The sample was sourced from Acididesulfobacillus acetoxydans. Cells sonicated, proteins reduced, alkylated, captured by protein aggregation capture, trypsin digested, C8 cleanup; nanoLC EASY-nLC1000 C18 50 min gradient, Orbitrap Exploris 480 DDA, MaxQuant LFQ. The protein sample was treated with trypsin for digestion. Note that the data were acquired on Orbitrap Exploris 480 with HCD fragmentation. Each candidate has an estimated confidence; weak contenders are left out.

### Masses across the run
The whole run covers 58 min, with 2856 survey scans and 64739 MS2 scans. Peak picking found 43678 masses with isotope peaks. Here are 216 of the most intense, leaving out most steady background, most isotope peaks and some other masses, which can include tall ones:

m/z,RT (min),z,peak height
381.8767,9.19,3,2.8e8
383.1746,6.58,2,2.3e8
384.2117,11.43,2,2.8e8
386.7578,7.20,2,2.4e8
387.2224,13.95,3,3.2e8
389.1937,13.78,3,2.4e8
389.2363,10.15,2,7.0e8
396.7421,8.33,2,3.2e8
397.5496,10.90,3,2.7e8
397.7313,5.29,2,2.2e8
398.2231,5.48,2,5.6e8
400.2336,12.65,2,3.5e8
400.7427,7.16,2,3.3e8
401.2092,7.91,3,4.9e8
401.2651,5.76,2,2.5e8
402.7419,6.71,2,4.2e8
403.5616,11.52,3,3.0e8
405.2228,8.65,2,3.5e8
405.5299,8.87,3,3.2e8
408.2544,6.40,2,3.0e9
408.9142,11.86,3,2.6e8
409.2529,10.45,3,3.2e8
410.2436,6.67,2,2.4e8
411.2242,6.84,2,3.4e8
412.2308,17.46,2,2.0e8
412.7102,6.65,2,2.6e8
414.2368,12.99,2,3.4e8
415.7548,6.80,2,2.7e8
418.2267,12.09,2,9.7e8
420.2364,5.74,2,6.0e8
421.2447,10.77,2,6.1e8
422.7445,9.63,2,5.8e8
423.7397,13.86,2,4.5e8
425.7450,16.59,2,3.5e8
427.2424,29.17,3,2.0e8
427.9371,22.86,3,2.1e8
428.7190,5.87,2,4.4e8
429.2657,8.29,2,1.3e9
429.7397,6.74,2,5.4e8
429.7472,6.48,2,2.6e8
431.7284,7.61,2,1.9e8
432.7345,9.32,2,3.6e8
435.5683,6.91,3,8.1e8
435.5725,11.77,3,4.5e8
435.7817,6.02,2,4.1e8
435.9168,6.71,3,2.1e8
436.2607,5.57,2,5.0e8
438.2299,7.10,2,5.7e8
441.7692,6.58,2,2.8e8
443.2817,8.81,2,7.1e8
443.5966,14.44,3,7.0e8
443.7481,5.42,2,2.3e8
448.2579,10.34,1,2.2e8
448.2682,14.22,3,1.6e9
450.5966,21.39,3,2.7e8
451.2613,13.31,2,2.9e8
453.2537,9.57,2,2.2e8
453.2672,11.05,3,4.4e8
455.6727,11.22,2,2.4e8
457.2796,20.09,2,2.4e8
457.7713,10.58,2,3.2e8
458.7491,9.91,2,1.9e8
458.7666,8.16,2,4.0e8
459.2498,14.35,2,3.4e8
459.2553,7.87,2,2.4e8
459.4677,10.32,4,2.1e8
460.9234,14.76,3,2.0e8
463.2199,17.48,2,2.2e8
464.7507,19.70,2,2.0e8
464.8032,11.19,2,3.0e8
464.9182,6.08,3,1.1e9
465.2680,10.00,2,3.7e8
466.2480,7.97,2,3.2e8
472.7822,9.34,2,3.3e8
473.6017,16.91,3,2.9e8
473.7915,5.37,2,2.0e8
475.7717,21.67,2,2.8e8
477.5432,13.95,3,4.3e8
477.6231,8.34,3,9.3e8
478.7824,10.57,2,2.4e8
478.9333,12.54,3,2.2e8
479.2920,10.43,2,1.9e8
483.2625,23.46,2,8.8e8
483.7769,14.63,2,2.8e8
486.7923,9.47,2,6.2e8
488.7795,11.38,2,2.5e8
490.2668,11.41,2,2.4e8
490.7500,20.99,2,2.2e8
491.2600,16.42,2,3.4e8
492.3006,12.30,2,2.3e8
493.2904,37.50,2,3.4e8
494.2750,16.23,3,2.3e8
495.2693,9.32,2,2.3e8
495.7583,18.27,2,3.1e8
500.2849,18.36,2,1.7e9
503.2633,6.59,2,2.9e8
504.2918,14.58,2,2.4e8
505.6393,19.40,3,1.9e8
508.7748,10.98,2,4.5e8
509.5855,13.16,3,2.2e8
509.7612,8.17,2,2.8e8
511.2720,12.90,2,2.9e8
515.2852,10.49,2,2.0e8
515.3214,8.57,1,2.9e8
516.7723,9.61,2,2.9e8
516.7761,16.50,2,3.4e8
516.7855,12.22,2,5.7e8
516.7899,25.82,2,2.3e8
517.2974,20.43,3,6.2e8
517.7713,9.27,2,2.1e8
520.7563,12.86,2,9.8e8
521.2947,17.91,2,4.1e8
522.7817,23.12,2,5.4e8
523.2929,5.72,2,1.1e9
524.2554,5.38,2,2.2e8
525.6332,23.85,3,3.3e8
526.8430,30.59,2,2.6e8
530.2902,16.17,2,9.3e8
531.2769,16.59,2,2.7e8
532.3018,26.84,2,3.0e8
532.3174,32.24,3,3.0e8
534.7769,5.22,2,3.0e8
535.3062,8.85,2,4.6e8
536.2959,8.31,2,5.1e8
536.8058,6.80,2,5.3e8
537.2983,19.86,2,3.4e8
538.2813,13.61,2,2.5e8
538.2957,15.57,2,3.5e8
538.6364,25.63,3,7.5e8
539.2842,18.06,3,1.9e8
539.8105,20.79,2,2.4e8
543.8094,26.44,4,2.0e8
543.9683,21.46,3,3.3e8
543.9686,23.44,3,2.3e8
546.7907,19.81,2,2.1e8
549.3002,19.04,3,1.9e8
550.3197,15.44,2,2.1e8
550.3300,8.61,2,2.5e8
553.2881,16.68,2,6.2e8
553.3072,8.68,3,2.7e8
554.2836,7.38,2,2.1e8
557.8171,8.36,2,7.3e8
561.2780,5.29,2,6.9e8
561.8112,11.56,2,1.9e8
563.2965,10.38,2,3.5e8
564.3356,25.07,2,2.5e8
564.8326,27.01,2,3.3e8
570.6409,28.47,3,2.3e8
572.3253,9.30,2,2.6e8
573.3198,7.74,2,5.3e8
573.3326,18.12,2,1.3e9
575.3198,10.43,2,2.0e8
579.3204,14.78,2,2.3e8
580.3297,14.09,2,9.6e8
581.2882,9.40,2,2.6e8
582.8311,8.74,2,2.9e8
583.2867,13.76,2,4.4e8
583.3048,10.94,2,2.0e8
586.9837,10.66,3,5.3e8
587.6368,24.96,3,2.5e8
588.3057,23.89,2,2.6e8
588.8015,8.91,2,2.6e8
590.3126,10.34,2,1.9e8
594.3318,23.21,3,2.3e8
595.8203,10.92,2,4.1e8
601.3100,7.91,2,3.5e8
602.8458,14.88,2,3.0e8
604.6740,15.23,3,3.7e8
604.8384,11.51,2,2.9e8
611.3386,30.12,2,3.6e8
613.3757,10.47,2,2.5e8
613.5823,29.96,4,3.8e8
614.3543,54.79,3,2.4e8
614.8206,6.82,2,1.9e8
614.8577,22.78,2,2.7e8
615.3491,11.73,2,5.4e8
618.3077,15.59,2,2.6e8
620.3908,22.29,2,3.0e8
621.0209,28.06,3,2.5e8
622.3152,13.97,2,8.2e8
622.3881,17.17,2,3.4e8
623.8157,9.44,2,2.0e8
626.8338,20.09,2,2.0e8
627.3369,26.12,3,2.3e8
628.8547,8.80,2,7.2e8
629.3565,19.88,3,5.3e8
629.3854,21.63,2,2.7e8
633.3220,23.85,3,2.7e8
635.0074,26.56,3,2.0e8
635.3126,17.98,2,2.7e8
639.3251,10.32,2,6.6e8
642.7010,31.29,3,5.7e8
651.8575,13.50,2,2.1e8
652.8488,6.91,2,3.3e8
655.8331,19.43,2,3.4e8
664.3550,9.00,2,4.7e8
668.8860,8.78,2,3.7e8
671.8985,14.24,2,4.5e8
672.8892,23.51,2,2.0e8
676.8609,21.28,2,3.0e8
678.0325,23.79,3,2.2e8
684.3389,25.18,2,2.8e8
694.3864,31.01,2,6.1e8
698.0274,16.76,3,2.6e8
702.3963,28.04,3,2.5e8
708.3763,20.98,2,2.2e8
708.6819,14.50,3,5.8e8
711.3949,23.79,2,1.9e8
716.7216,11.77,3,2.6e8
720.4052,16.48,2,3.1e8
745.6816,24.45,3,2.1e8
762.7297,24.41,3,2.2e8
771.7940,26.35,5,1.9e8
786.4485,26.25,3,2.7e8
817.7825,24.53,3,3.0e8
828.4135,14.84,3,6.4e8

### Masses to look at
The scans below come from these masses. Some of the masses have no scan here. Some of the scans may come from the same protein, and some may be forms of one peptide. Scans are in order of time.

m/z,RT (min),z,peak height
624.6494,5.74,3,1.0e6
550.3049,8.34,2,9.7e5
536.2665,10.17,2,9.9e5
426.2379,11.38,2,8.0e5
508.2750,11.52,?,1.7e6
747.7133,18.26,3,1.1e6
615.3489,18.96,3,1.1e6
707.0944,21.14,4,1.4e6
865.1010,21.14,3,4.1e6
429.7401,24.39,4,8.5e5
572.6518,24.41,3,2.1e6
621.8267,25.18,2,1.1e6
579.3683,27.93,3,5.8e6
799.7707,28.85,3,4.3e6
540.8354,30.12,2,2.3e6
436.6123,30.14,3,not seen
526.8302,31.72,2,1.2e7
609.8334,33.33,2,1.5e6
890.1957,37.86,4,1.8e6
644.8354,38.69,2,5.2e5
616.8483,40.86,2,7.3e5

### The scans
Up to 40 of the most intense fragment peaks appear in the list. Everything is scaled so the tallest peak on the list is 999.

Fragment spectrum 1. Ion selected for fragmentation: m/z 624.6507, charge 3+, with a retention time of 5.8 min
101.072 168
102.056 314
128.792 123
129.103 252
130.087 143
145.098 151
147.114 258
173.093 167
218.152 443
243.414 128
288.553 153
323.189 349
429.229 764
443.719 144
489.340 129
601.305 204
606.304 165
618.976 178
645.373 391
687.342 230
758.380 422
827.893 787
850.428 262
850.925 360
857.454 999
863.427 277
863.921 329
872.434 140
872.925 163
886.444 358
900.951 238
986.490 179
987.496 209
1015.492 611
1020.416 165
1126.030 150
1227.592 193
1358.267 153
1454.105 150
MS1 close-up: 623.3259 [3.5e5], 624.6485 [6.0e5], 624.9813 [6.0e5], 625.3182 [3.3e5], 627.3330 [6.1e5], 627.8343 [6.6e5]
ID: ATGTRAEAQEPDARAEAK
Confidence in the match: secure, 99%
Alternative assignments: -
Protein: Glycosyl transferase group 1 (DEACI_0251, A0A8S0Y1L7)
Interpreted peaks:
  101.072 immonium Q
  102.056 immonium E
  129.103 y1-H2O+
  130.087 y1-NH3+
  145.098 a2+
  147.114 y1+
  173.093 b2+
  218.152 y2+
  323.189 y6++
  429.229 y8++
  443.719 b9++
  618.976 p-NH3+++
  645.373 y6+
  687.342 b7+
  758.380 b8+
  827.893 b16++
  850.428 y16++
  850.925 y16++ M+1
  857.454 y8+
  863.427 b17++
  886.444 b9+
  900.951 y17++
  986.490 y9+
  987.496 a10+
  1015.492 b10+

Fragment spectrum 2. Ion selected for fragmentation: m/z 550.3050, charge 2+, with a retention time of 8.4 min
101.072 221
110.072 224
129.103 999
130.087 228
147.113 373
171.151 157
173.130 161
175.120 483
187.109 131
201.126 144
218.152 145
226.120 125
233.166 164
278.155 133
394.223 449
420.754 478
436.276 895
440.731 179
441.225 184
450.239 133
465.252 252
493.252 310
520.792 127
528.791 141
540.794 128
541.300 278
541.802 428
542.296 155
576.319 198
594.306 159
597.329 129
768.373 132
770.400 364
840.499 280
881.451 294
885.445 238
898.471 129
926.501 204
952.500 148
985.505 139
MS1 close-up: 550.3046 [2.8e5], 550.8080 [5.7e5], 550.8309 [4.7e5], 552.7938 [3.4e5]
ID: no peptide assigned

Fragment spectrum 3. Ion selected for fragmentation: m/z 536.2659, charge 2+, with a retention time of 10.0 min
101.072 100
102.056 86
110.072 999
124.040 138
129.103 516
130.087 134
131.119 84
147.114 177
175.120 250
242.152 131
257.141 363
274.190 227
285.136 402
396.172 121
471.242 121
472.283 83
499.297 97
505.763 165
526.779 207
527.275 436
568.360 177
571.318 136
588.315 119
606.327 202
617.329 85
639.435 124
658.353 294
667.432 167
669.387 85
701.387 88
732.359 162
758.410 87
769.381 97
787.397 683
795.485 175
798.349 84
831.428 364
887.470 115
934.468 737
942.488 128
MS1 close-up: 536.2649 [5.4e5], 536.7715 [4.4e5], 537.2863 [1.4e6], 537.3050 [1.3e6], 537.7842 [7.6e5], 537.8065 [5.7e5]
ID: HFESPAEVR
Confidence in the match: secure, 99%
Alternative assignments: -
Protein: Nucleoside phosphorylase domain protein (DEACI_1968, A0A8S0X675)
Interpreted peaks:
  102.056 immonium E
  110.072 immonium H
  175.120 y1+
  257.141 a2+
  274.190 y2+
  285.136 b2+
  396.172 b3-H2O+
  571.318 y5+
  658.353 y6+
  769.381 y7-H2O+
  787.397 y7+
  798.349 b7+
  934.468 y8+
Probable second peptide in the scan: RLLANVQEK, charge 2, m/z 535.82; its peaks: y1+ 147.114, b5+ 568.360, y5+ 617.329, b6+ 667.432, b7+ 795.485

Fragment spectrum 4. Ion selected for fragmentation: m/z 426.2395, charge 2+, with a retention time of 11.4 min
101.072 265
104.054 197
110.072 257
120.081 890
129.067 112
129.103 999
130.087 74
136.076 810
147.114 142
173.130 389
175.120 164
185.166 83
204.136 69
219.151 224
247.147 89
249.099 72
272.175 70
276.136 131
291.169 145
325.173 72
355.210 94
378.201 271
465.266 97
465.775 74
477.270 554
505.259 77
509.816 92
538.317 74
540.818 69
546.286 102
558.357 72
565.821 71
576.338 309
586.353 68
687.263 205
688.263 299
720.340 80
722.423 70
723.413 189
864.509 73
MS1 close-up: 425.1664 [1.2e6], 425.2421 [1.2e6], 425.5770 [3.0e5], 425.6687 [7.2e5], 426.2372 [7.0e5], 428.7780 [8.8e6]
ID: GAFVVSSGK
Confidence in the match: secure, 99%
Alternative assignments: -
Protein: Glutamate synthase large subunit domain 1 stand-alone protein (DEACI_1340, A0A8S0XVY5)
Interpreted peaks:
  101.072 a2+
  120.081 immonium F
  129.067 b2+
  129.103 y1-H2O+
  130.087 y1-NH3+
  147.114 y1+
  204.136 y2+
  276.136 b3+
  291.169 y3+
  378.201 y4+
  477.270 y5+
  576.338 y6+
  723.413 y7+

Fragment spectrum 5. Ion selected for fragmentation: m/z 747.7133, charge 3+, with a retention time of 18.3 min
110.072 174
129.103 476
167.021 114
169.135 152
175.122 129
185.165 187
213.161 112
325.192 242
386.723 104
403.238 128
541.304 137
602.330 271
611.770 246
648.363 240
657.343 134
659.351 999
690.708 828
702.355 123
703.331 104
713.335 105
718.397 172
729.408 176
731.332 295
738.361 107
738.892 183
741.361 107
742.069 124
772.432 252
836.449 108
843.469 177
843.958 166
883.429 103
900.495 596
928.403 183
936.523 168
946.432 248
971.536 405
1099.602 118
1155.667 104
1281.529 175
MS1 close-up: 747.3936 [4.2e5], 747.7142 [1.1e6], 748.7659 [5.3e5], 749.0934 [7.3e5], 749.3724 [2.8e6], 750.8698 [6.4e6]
ID: GETDTAGVSGAPVQAGAIGAQAQGK
Confidence in the match: probable, 90%
Alternative assignments: -
Protein: Glycosyl transferase group 1 (DEACI_0251, A0A8S0Y1L7)
Interpreted peaks:
  129.103 y1-H2O+
  325.192 int(PVQ)
  386.723 y8++
  403.238 y4+
  602.330 y6+
  648.363 y14++
  659.351 y7+
  703.331 a8+
  731.332 b8+
  772.432 y8+
  843.469 y9+
  900.495 y10+
  928.403 b11-H2O+
  946.432 b11+
  971.536 y11+
  1099.602 y12+

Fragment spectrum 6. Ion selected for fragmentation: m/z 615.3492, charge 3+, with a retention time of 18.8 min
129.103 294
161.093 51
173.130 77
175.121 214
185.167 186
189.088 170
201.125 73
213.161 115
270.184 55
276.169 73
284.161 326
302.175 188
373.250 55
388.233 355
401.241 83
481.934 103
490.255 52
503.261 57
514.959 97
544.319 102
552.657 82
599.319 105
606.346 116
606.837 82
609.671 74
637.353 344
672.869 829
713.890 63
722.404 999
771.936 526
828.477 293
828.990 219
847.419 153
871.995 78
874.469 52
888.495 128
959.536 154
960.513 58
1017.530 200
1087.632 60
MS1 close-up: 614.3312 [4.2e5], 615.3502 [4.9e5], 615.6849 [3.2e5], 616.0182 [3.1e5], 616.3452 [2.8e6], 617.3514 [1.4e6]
ID: TSLVVAGEKAGSKLEQAR
Confidence in the match: secure, 99%
Alternative assignments: -
Protein: DNA ligase (ligA, A0A8S0XZ62)
Interpreted peaks:
  161.093 a2+
  173.130 int(SL-CO)
  175.121 y1+
  185.167 int(LV-CO)
  189.088 b2+
  201.125 int(SL)
  213.161 int(LV)
  270.184 int(VVA)
  284.161 b3-H2O+
  302.175 b3+
  373.250 a4+
  401.241 b4+
  503.261 y4+
  514.959 y15+++
  544.319 y10++
  552.657 y16+++
  599.319 y5-NH3+
  606.346 b13-NH3++
  609.671 p-NH3+++
  637.353 y12++
  672.869 y13++
  713.890 y14-NH3++
  722.404 y14++
  771.936 y15++
  828.477 y16++
  871.995 y17++
  888.495 y8+
  959.536 y9+
  1087.632 y10+

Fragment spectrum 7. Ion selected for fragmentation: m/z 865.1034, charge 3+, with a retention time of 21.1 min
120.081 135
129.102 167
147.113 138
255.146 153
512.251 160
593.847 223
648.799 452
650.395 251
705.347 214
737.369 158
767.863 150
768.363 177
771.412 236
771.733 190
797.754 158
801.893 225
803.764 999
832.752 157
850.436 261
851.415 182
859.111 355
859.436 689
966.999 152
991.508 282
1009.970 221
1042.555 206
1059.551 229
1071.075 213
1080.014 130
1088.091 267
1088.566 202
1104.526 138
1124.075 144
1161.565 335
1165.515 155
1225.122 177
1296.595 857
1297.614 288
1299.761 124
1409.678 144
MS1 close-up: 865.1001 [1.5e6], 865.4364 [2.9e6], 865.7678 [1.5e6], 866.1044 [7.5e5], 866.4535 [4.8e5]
ID: ASFLRLNQEREEEGQTTFANPR
Confidence in the match: probable, 90%
Alternative assignments: -
Protein: DNA ligase (ligA, A0A8S0XZ62)
Interpreted peaks:
  120.081 immonium F
  255.146 y2-NH3+
  737.369 b12++
  767.863 y13++
  768.363 y13++ M+1
  801.893 b13++
  991.508 y9+
  1009.970 y17++
  1059.551 b9+
  1104.526 b19++
  1161.565 b20++

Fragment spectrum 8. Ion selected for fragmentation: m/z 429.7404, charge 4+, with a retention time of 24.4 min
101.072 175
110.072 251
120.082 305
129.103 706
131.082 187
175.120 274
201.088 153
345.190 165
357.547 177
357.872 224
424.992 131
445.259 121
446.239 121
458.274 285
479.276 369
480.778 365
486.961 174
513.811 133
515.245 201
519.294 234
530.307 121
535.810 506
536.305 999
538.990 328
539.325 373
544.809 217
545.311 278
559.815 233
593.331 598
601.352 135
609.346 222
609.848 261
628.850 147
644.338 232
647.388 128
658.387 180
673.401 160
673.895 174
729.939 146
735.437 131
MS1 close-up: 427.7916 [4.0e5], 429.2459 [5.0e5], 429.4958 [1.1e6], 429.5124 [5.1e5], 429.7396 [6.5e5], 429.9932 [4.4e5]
ID: SAENLLQAIEKSKER
Confidence in the match: secure, 99%
Alternative assignments: -
Protein: DNA ligase (ligA, A0A8S0XZ62)
Interpreted peaks:
  101.072 immonium Q
  131.082 a2+
  175.120 y1+
  445.259 y7++
  480.778 y8++
  515.245 b5+
  519.294 y4+
  535.810 y9-H2O++
  536.305 y9-NH3++
  544.809 y9++
  545.311 y9++ M+1
  601.352 y10++
  647.388 y5+

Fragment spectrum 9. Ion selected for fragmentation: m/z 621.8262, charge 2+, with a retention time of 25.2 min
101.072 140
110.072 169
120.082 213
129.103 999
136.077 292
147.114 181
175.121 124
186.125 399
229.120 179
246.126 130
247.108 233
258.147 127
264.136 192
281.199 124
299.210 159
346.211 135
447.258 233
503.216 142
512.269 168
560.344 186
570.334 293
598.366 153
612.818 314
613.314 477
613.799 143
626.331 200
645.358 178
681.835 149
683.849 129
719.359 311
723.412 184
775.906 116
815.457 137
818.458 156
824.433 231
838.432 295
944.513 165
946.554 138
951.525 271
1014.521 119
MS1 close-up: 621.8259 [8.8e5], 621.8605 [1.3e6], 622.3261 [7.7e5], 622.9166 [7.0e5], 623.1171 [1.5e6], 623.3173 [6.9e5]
ID: QYLDYLTAQK
Confidence in the match: secure, 99%
Alternative assignments: -
Protein: DsrE protein (DEACI_2431, A0A8S0VXC0)
Interpreted peaks:
  101.072 a1+
  129.103 y1-H2O+
  136.077 immonium Y
  147.114 y1+
  258.147 y2-NH3+
  264.136 a2+
  346.211 y3+
  447.258 y4+
  503.216 b4-NH3+
  560.344 y5+
  612.818 p-H2O++
  613.314 p-NH3++
  723.412 y6+
  838.432 y7+
  951.525 y8+

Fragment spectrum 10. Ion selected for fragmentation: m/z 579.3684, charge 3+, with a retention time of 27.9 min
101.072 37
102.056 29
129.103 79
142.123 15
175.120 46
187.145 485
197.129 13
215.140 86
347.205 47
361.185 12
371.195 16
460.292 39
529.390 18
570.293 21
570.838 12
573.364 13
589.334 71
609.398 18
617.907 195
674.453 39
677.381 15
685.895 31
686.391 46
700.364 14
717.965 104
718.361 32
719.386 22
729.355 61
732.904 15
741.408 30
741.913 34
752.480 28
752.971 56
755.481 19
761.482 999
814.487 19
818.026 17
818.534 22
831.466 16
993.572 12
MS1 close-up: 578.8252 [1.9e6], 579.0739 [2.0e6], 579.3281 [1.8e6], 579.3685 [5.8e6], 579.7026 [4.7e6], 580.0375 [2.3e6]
ID: TISSLPLRLPEKILR
Confidence in the match: secure, 99%
Alternative assignments: -
Protein: DNA ligase (ligA, A0A8S0XZ62)
Interpreted peaks:
  102.056 immonium E
  175.120 y1+
  187.145 a2+
  197.129 b2-H2O+
  215.140 b2+
  371.195 b4-H2O+
  529.390 y4+
  573.364 p-H2O+++
  609.398 y10-NH3++
  617.907 y10++
  674.453 y11++
  717.965 y12++
  752.480 y13-H2O++
  752.971 y13-NH3++
  755.481 y6+
  761.482 y13++
  818.026 y14++
  818.534 y14++ M+1
Probable second peptide in the scan: RLDSLTKPQGSLGQLEEIATR, charge 4, m/z 578.82; its peaks: y3+ 347.205, y4+ 460.292, y5+ 589.334, b6+ 686.391, b7+ 814.487, y7+ 831.466

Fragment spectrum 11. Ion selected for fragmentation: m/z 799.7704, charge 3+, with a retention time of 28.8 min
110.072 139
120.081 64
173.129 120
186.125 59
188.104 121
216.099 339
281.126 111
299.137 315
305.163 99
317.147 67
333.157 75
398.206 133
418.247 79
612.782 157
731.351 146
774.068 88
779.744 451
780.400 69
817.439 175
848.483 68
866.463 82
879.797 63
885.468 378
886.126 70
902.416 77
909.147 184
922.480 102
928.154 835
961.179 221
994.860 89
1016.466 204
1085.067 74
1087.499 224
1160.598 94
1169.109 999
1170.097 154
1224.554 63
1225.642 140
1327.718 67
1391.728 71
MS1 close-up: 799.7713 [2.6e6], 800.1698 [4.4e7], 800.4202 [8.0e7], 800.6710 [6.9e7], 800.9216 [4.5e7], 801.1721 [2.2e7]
ID: NVVTANKDLLALHGEELFNTAK
Confidence in the match: uncertain, 45%
Alternative assignments: anything else (uncertain, 55%)
Protein: Homoserine dehydrogenase (DEACI_0775, A0A8S0WYT0), if the peptide is right
Interpreted peaks:
  110.072 immonium H
  120.081 immonium F
  186.125 a2+
Probable second peptide in the scan: NTTVGAGFLPAHLRPIAGSLHANGNPWSGER, charge 4, m/z 800.17; its peaks: b2+ 216.099, b3+ 317.147, y6+ 731.351, y8+ 902.416, y10+ 1087.499, y11+ 1224.554

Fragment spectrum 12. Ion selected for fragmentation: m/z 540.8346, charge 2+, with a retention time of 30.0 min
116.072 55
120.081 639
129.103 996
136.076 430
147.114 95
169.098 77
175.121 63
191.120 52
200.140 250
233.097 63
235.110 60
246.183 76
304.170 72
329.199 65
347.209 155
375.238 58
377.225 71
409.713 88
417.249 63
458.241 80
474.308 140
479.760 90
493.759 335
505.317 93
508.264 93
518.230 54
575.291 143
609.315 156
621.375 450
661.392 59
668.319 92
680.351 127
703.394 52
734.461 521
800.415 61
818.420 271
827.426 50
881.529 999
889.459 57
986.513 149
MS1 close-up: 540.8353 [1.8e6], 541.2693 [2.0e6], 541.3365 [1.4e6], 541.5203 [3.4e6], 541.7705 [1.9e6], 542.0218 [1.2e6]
ID: AKFLFVLSR
Confidence in the match: secure, 99%
Alternative assignments: -
Protein: DsrE protein (DEACI_2431, A0A8S0VXC0)
Interpreted peaks:
  120.081 immonium F
  175.121 y1+
  200.140 b2+
  329.199 b3-H2O+
  347.209 b3+
  375.238 y3+
  474.308 y4+
  505.317 y8++
  621.375 y5+
  734.461 y6+
  881.529 y7+
Probable second peptide in the scan: AKRFEADPAYADFATMMVK, charge 4, m/z 541.27; its peaks: y1+ 147.114, y2+ 246.183, y3+ 377.225, y4+ 508.264, y5+ 609.315, y6+ 680.351, b6+ 703.394, b7+ 818.420, y7+ 827.426, b9+ 986.513

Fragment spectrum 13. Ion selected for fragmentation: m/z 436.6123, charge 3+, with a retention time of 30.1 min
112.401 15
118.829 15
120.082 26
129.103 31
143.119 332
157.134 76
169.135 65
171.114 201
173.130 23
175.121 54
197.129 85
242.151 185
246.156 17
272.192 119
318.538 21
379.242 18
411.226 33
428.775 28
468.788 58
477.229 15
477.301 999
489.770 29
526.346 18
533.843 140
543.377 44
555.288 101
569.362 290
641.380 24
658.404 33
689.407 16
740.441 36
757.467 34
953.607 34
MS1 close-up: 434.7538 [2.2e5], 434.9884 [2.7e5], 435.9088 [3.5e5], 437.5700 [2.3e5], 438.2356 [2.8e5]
ID: GLALPVVDLRVR
Confidence in the match: secure, 99%
Alternative assignments: -
Protein: CheW-like domain protein (DEACI_0243, A0A8S0X154)
Interpreted peaks:
  143.119 a2+
  169.135 int(PV-CO)
  171.114 b2+
  175.121 y1+
  197.129 int(PV)
  242.151 b3+
  272.192 y4++
  379.242 y6++
  411.226 int(PVVD)
  428.775 y7++
  468.788 y8-NH3++
  477.301 y8++
  526.346 y4-NH3+
  533.843 y9++
  543.377 y4+
  569.362 y10++
  641.380 y5-NH3+
  658.404 y5+
  740.441 y6-NH3+
  757.467 y6+

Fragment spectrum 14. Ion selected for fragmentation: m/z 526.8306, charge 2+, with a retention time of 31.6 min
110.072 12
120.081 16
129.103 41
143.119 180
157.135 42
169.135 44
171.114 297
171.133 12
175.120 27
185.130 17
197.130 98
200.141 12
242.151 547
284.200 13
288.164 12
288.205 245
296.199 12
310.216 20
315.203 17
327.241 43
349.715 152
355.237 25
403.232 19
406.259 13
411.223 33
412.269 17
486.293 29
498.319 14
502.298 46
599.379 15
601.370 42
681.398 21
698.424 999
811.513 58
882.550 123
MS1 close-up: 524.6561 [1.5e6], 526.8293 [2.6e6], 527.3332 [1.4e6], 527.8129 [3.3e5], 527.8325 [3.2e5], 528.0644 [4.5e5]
Relative to scan 13, the neutral mass is about 255.17 Da lighter. The peaks in common include scan 13's b2+, b3+ and y1+. Moved by the same mass, divided by the ion's charge: scan 13's y4+ to 288.205 (y2+ here), y5+ to 403.232 (y3+ here), y6+ to 502.298 (y4+ here), y8++ to 349.715 (y6++ here), y9++ to 406.259 (y7++ here).
ID: GLALPVVDLR
Confidence in the match: secure, 99%
Alternative assignments: -
Protein: CheW-like domain protein (DEACI_0243, A0A8S0X154)
Interpreted peaks:
  143.119 a2+
  157.135 int(LA-CO)
  169.135 int(PV-CO)
  171.114 b2+
  175.120 y1+
  185.130 int(LA)
  197.130 int(PV)
  242.151 b3+
  288.205 y2+
  296.199 int(PVV)
  310.216 int(LPV)
  327.241 a4+
  349.715 y6++
  355.237 b4+
  403.232 y3+
  406.259 y7++
  411.223 int(PVVD)
  498.319 y9++
  502.298 y4+
  601.370 y5+
  681.398 y6-NH3+
  698.424 y6+
  811.513 y7+
  882.550 y8+

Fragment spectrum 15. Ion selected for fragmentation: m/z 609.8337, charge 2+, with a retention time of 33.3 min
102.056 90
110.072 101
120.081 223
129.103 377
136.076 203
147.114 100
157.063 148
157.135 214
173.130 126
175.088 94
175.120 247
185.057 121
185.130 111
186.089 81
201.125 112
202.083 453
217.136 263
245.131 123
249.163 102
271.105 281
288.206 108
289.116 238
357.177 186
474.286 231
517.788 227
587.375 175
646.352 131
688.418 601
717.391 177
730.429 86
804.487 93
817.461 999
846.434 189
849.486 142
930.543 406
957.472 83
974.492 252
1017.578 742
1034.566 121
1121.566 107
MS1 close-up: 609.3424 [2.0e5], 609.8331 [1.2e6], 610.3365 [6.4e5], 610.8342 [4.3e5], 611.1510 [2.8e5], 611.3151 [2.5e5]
ID: SNSLETLWLR
Confidence in the match: secure, 99%
Alternative assignments: -
Protein: Glycosyl transferase group 1 (DEACI_0251, A0A8S0Y1L7)
Interpreted peaks:
  102.056 immonium E
  173.130 int(SL-CO)
  175.120 y1+
  185.057 b2-NH3+
  201.125 int(SL)
  202.083 b2+
  271.105 b3-H2O+
  288.206 y2+
  289.116 b3+
  474.286 y3+
  587.375 y4+
  688.418 y5+
  817.461 y6+
  930.543 y7+
  1017.578 y8+

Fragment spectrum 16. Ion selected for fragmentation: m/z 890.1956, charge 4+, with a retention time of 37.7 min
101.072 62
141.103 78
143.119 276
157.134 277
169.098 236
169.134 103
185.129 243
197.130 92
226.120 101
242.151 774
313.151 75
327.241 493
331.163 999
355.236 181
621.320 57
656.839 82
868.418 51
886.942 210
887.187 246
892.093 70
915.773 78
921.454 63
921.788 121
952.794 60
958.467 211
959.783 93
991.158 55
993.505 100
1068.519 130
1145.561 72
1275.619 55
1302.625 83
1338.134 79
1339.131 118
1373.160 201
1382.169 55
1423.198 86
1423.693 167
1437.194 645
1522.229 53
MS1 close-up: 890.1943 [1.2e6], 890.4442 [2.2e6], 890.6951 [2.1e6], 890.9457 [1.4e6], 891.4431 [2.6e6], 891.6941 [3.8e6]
ID: ALGIPVMDEDEFSRWLAGRAKETAPSEAAQPAGS
Confidence in the match: uncertain, 60%
Alternative assignments: anything else (uncertain, 40%)
Protein: DNA ligase (ligA, A0A8S0XZ62), if the peptide is right
Interpreted peaks:
  101.072 immonium Q
  157.134 a2+
  185.129 b2+
  226.120 int(PAG)
  242.151 b3+
  313.151 y4-H2O+
  327.241 a4+
  331.163 y4+
  355.236 b4+
  921.454 b16-H2O++
  1068.519 y30+++

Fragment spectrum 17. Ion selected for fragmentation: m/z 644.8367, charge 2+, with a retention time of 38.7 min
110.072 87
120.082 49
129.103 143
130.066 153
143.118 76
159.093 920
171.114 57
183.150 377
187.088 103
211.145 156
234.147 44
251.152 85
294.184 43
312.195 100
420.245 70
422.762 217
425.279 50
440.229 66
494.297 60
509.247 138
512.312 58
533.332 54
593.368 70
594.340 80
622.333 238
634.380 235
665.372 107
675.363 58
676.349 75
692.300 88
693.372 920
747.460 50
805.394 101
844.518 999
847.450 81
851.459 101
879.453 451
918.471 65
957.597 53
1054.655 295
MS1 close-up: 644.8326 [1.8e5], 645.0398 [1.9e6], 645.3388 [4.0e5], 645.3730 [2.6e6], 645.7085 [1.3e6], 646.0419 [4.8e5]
ID: GIEALIEEMGAR
Confidence in the match: probable, 90%
Alternative assignments: -
Protein: DNA ligase (ligA, A0A8S0XZ62)
Interpreted peaks:
  143.118 a2+
  171.114 b2+
  692.300 y6+
  805.394 y7+
  918.471 y8+
Probable second peptide in the scan: HLSNGLAWPIPITLSVSK, charge 3, m/z 645.04; its peaks: y2+ 234.147, b2+ 251.152, y4+ 420.245, b5+ 509.247, y5+ 533.332, b6+ 622.333, y6+ 634.380, b7+ 693.372, y7+ 747.460, y8+ 844.518, b8+ 879.453, y9+ 957.597, y10+ 1054.655

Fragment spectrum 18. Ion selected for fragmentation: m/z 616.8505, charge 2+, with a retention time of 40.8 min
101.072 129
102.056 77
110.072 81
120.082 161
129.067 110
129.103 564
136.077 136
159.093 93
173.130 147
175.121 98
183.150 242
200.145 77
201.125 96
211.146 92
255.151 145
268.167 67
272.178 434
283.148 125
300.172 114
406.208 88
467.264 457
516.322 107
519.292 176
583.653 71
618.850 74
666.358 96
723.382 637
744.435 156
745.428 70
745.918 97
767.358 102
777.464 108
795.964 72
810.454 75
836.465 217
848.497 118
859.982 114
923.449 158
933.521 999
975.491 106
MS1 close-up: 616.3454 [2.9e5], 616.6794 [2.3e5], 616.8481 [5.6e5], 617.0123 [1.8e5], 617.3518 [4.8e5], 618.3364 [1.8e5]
ID: WLPLGFLSSGR
Confidence in the match: secure, 99%
Alternative assignments: -
Protein: Glycosyl transferase group 1 (DEACI_0251, A0A8S0Y1L7)
Interpreted peaks:
  120.082 immonium F
  159.093 immonium W
  173.130 int(LS-CO)
  175.121 y1+
  183.150 int(LP-CO)
  201.125 int(LS)
  211.146 int(LP)
  268.167 int(PLG)
  272.178 a2+
  300.172 b2+
  406.208 y4+
  467.264 y9++
  519.292 y5+
  666.358 y6+
  723.382 y7+
  836.465 y8+
  933.521 y9+

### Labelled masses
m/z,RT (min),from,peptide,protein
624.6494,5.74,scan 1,ATGTRAEAQEPDARAEAK,Glycosyl transferase group 1 (A0A8S0Y1L7)
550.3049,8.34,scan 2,unassigned,-
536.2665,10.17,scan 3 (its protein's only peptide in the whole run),HFESPAEVR,Nucleoside phosphorylase domain protein (A0A8S0X675) (rests on one peptide)
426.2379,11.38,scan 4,GAFVVSSGK,Glutamate synthase large subunit domain 1 stand-alone protein (A0A8S0XVY5)
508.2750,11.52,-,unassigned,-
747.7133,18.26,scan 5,GETDTAGVSGAPVQAGAIGAQAQGK,Glycosyl transferase group 1 (A0A8S0Y1L7)
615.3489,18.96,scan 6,TSLVVAGEKAGSKLEQAR,ligA
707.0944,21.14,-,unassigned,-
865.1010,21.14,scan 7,ASFLRLNQEREEEGQTTFANPR,ligA
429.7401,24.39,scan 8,SAENLLQAIEKSKER,ligA
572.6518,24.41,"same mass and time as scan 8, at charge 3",SAENLLQAIEKSKER,ligA
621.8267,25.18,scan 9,QYLDYLTAQK,DsrE protein (A0A8S0VXC0)
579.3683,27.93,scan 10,TISSLPLRLPEKILR,ligA
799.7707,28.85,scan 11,NVVTANKDLLALHGEELFNTAK (only a guess),"Homoserine dehydrogenase (A0A8S0WYT0), if the peptide is right"
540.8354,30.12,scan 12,AKFLFVLSR,DsrE protein (A0A8S0VXC0)
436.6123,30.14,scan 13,GLALPVVDLRVR,CheW-like domain protein (A0A8S0X154)
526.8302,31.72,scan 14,GLALPVVDLR,CheW-like domain protein (A0A8S0X154)
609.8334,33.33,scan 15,SNSLETLWLR,Glycosyl transferase group 1 (A0A8S0Y1L7)
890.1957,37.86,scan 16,ALGIPVMDEDEFSRWLAGRAKETAPSEAAQPAGS (uncertain),"ligA, if the peptide is right"
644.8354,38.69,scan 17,GIEALIEEMGAR,ligA
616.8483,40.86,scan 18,WLPLGFLSSGR,Glycosyl transferase group 1 (A0A8S0Y1L7)

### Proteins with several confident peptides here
- Scans 1, 5, 15 and 18: 4 peptides of Glycosyl transferase group 1 (DEACI_0251, A0A8S0Y1L7). These scans cover residues 76-85, 100-142 and 197-207 of its 521 residues.
- Scans 6, 7, 8, 10 and 17: 5 peptides of DNA ligase (ligA, A0A8S0XZ62). These scans cover residues 185-199, 211-232, 522-536, 642-653 and 662-679 of its 713 residues. Scan 16 may belong here too.
- Scans 9 and 12: 2 peptides of DsrE protein (DEACI_2431, A0A8S0VXC0). These scans cover residues 2-10 and 65-74 of its 118 residues.
- Scans 13 and 14: 2 peptides of CheW-like domain protein (DEACI_0243, A0A8S0X154). These scans cover residues 49-60 of its 148 residues.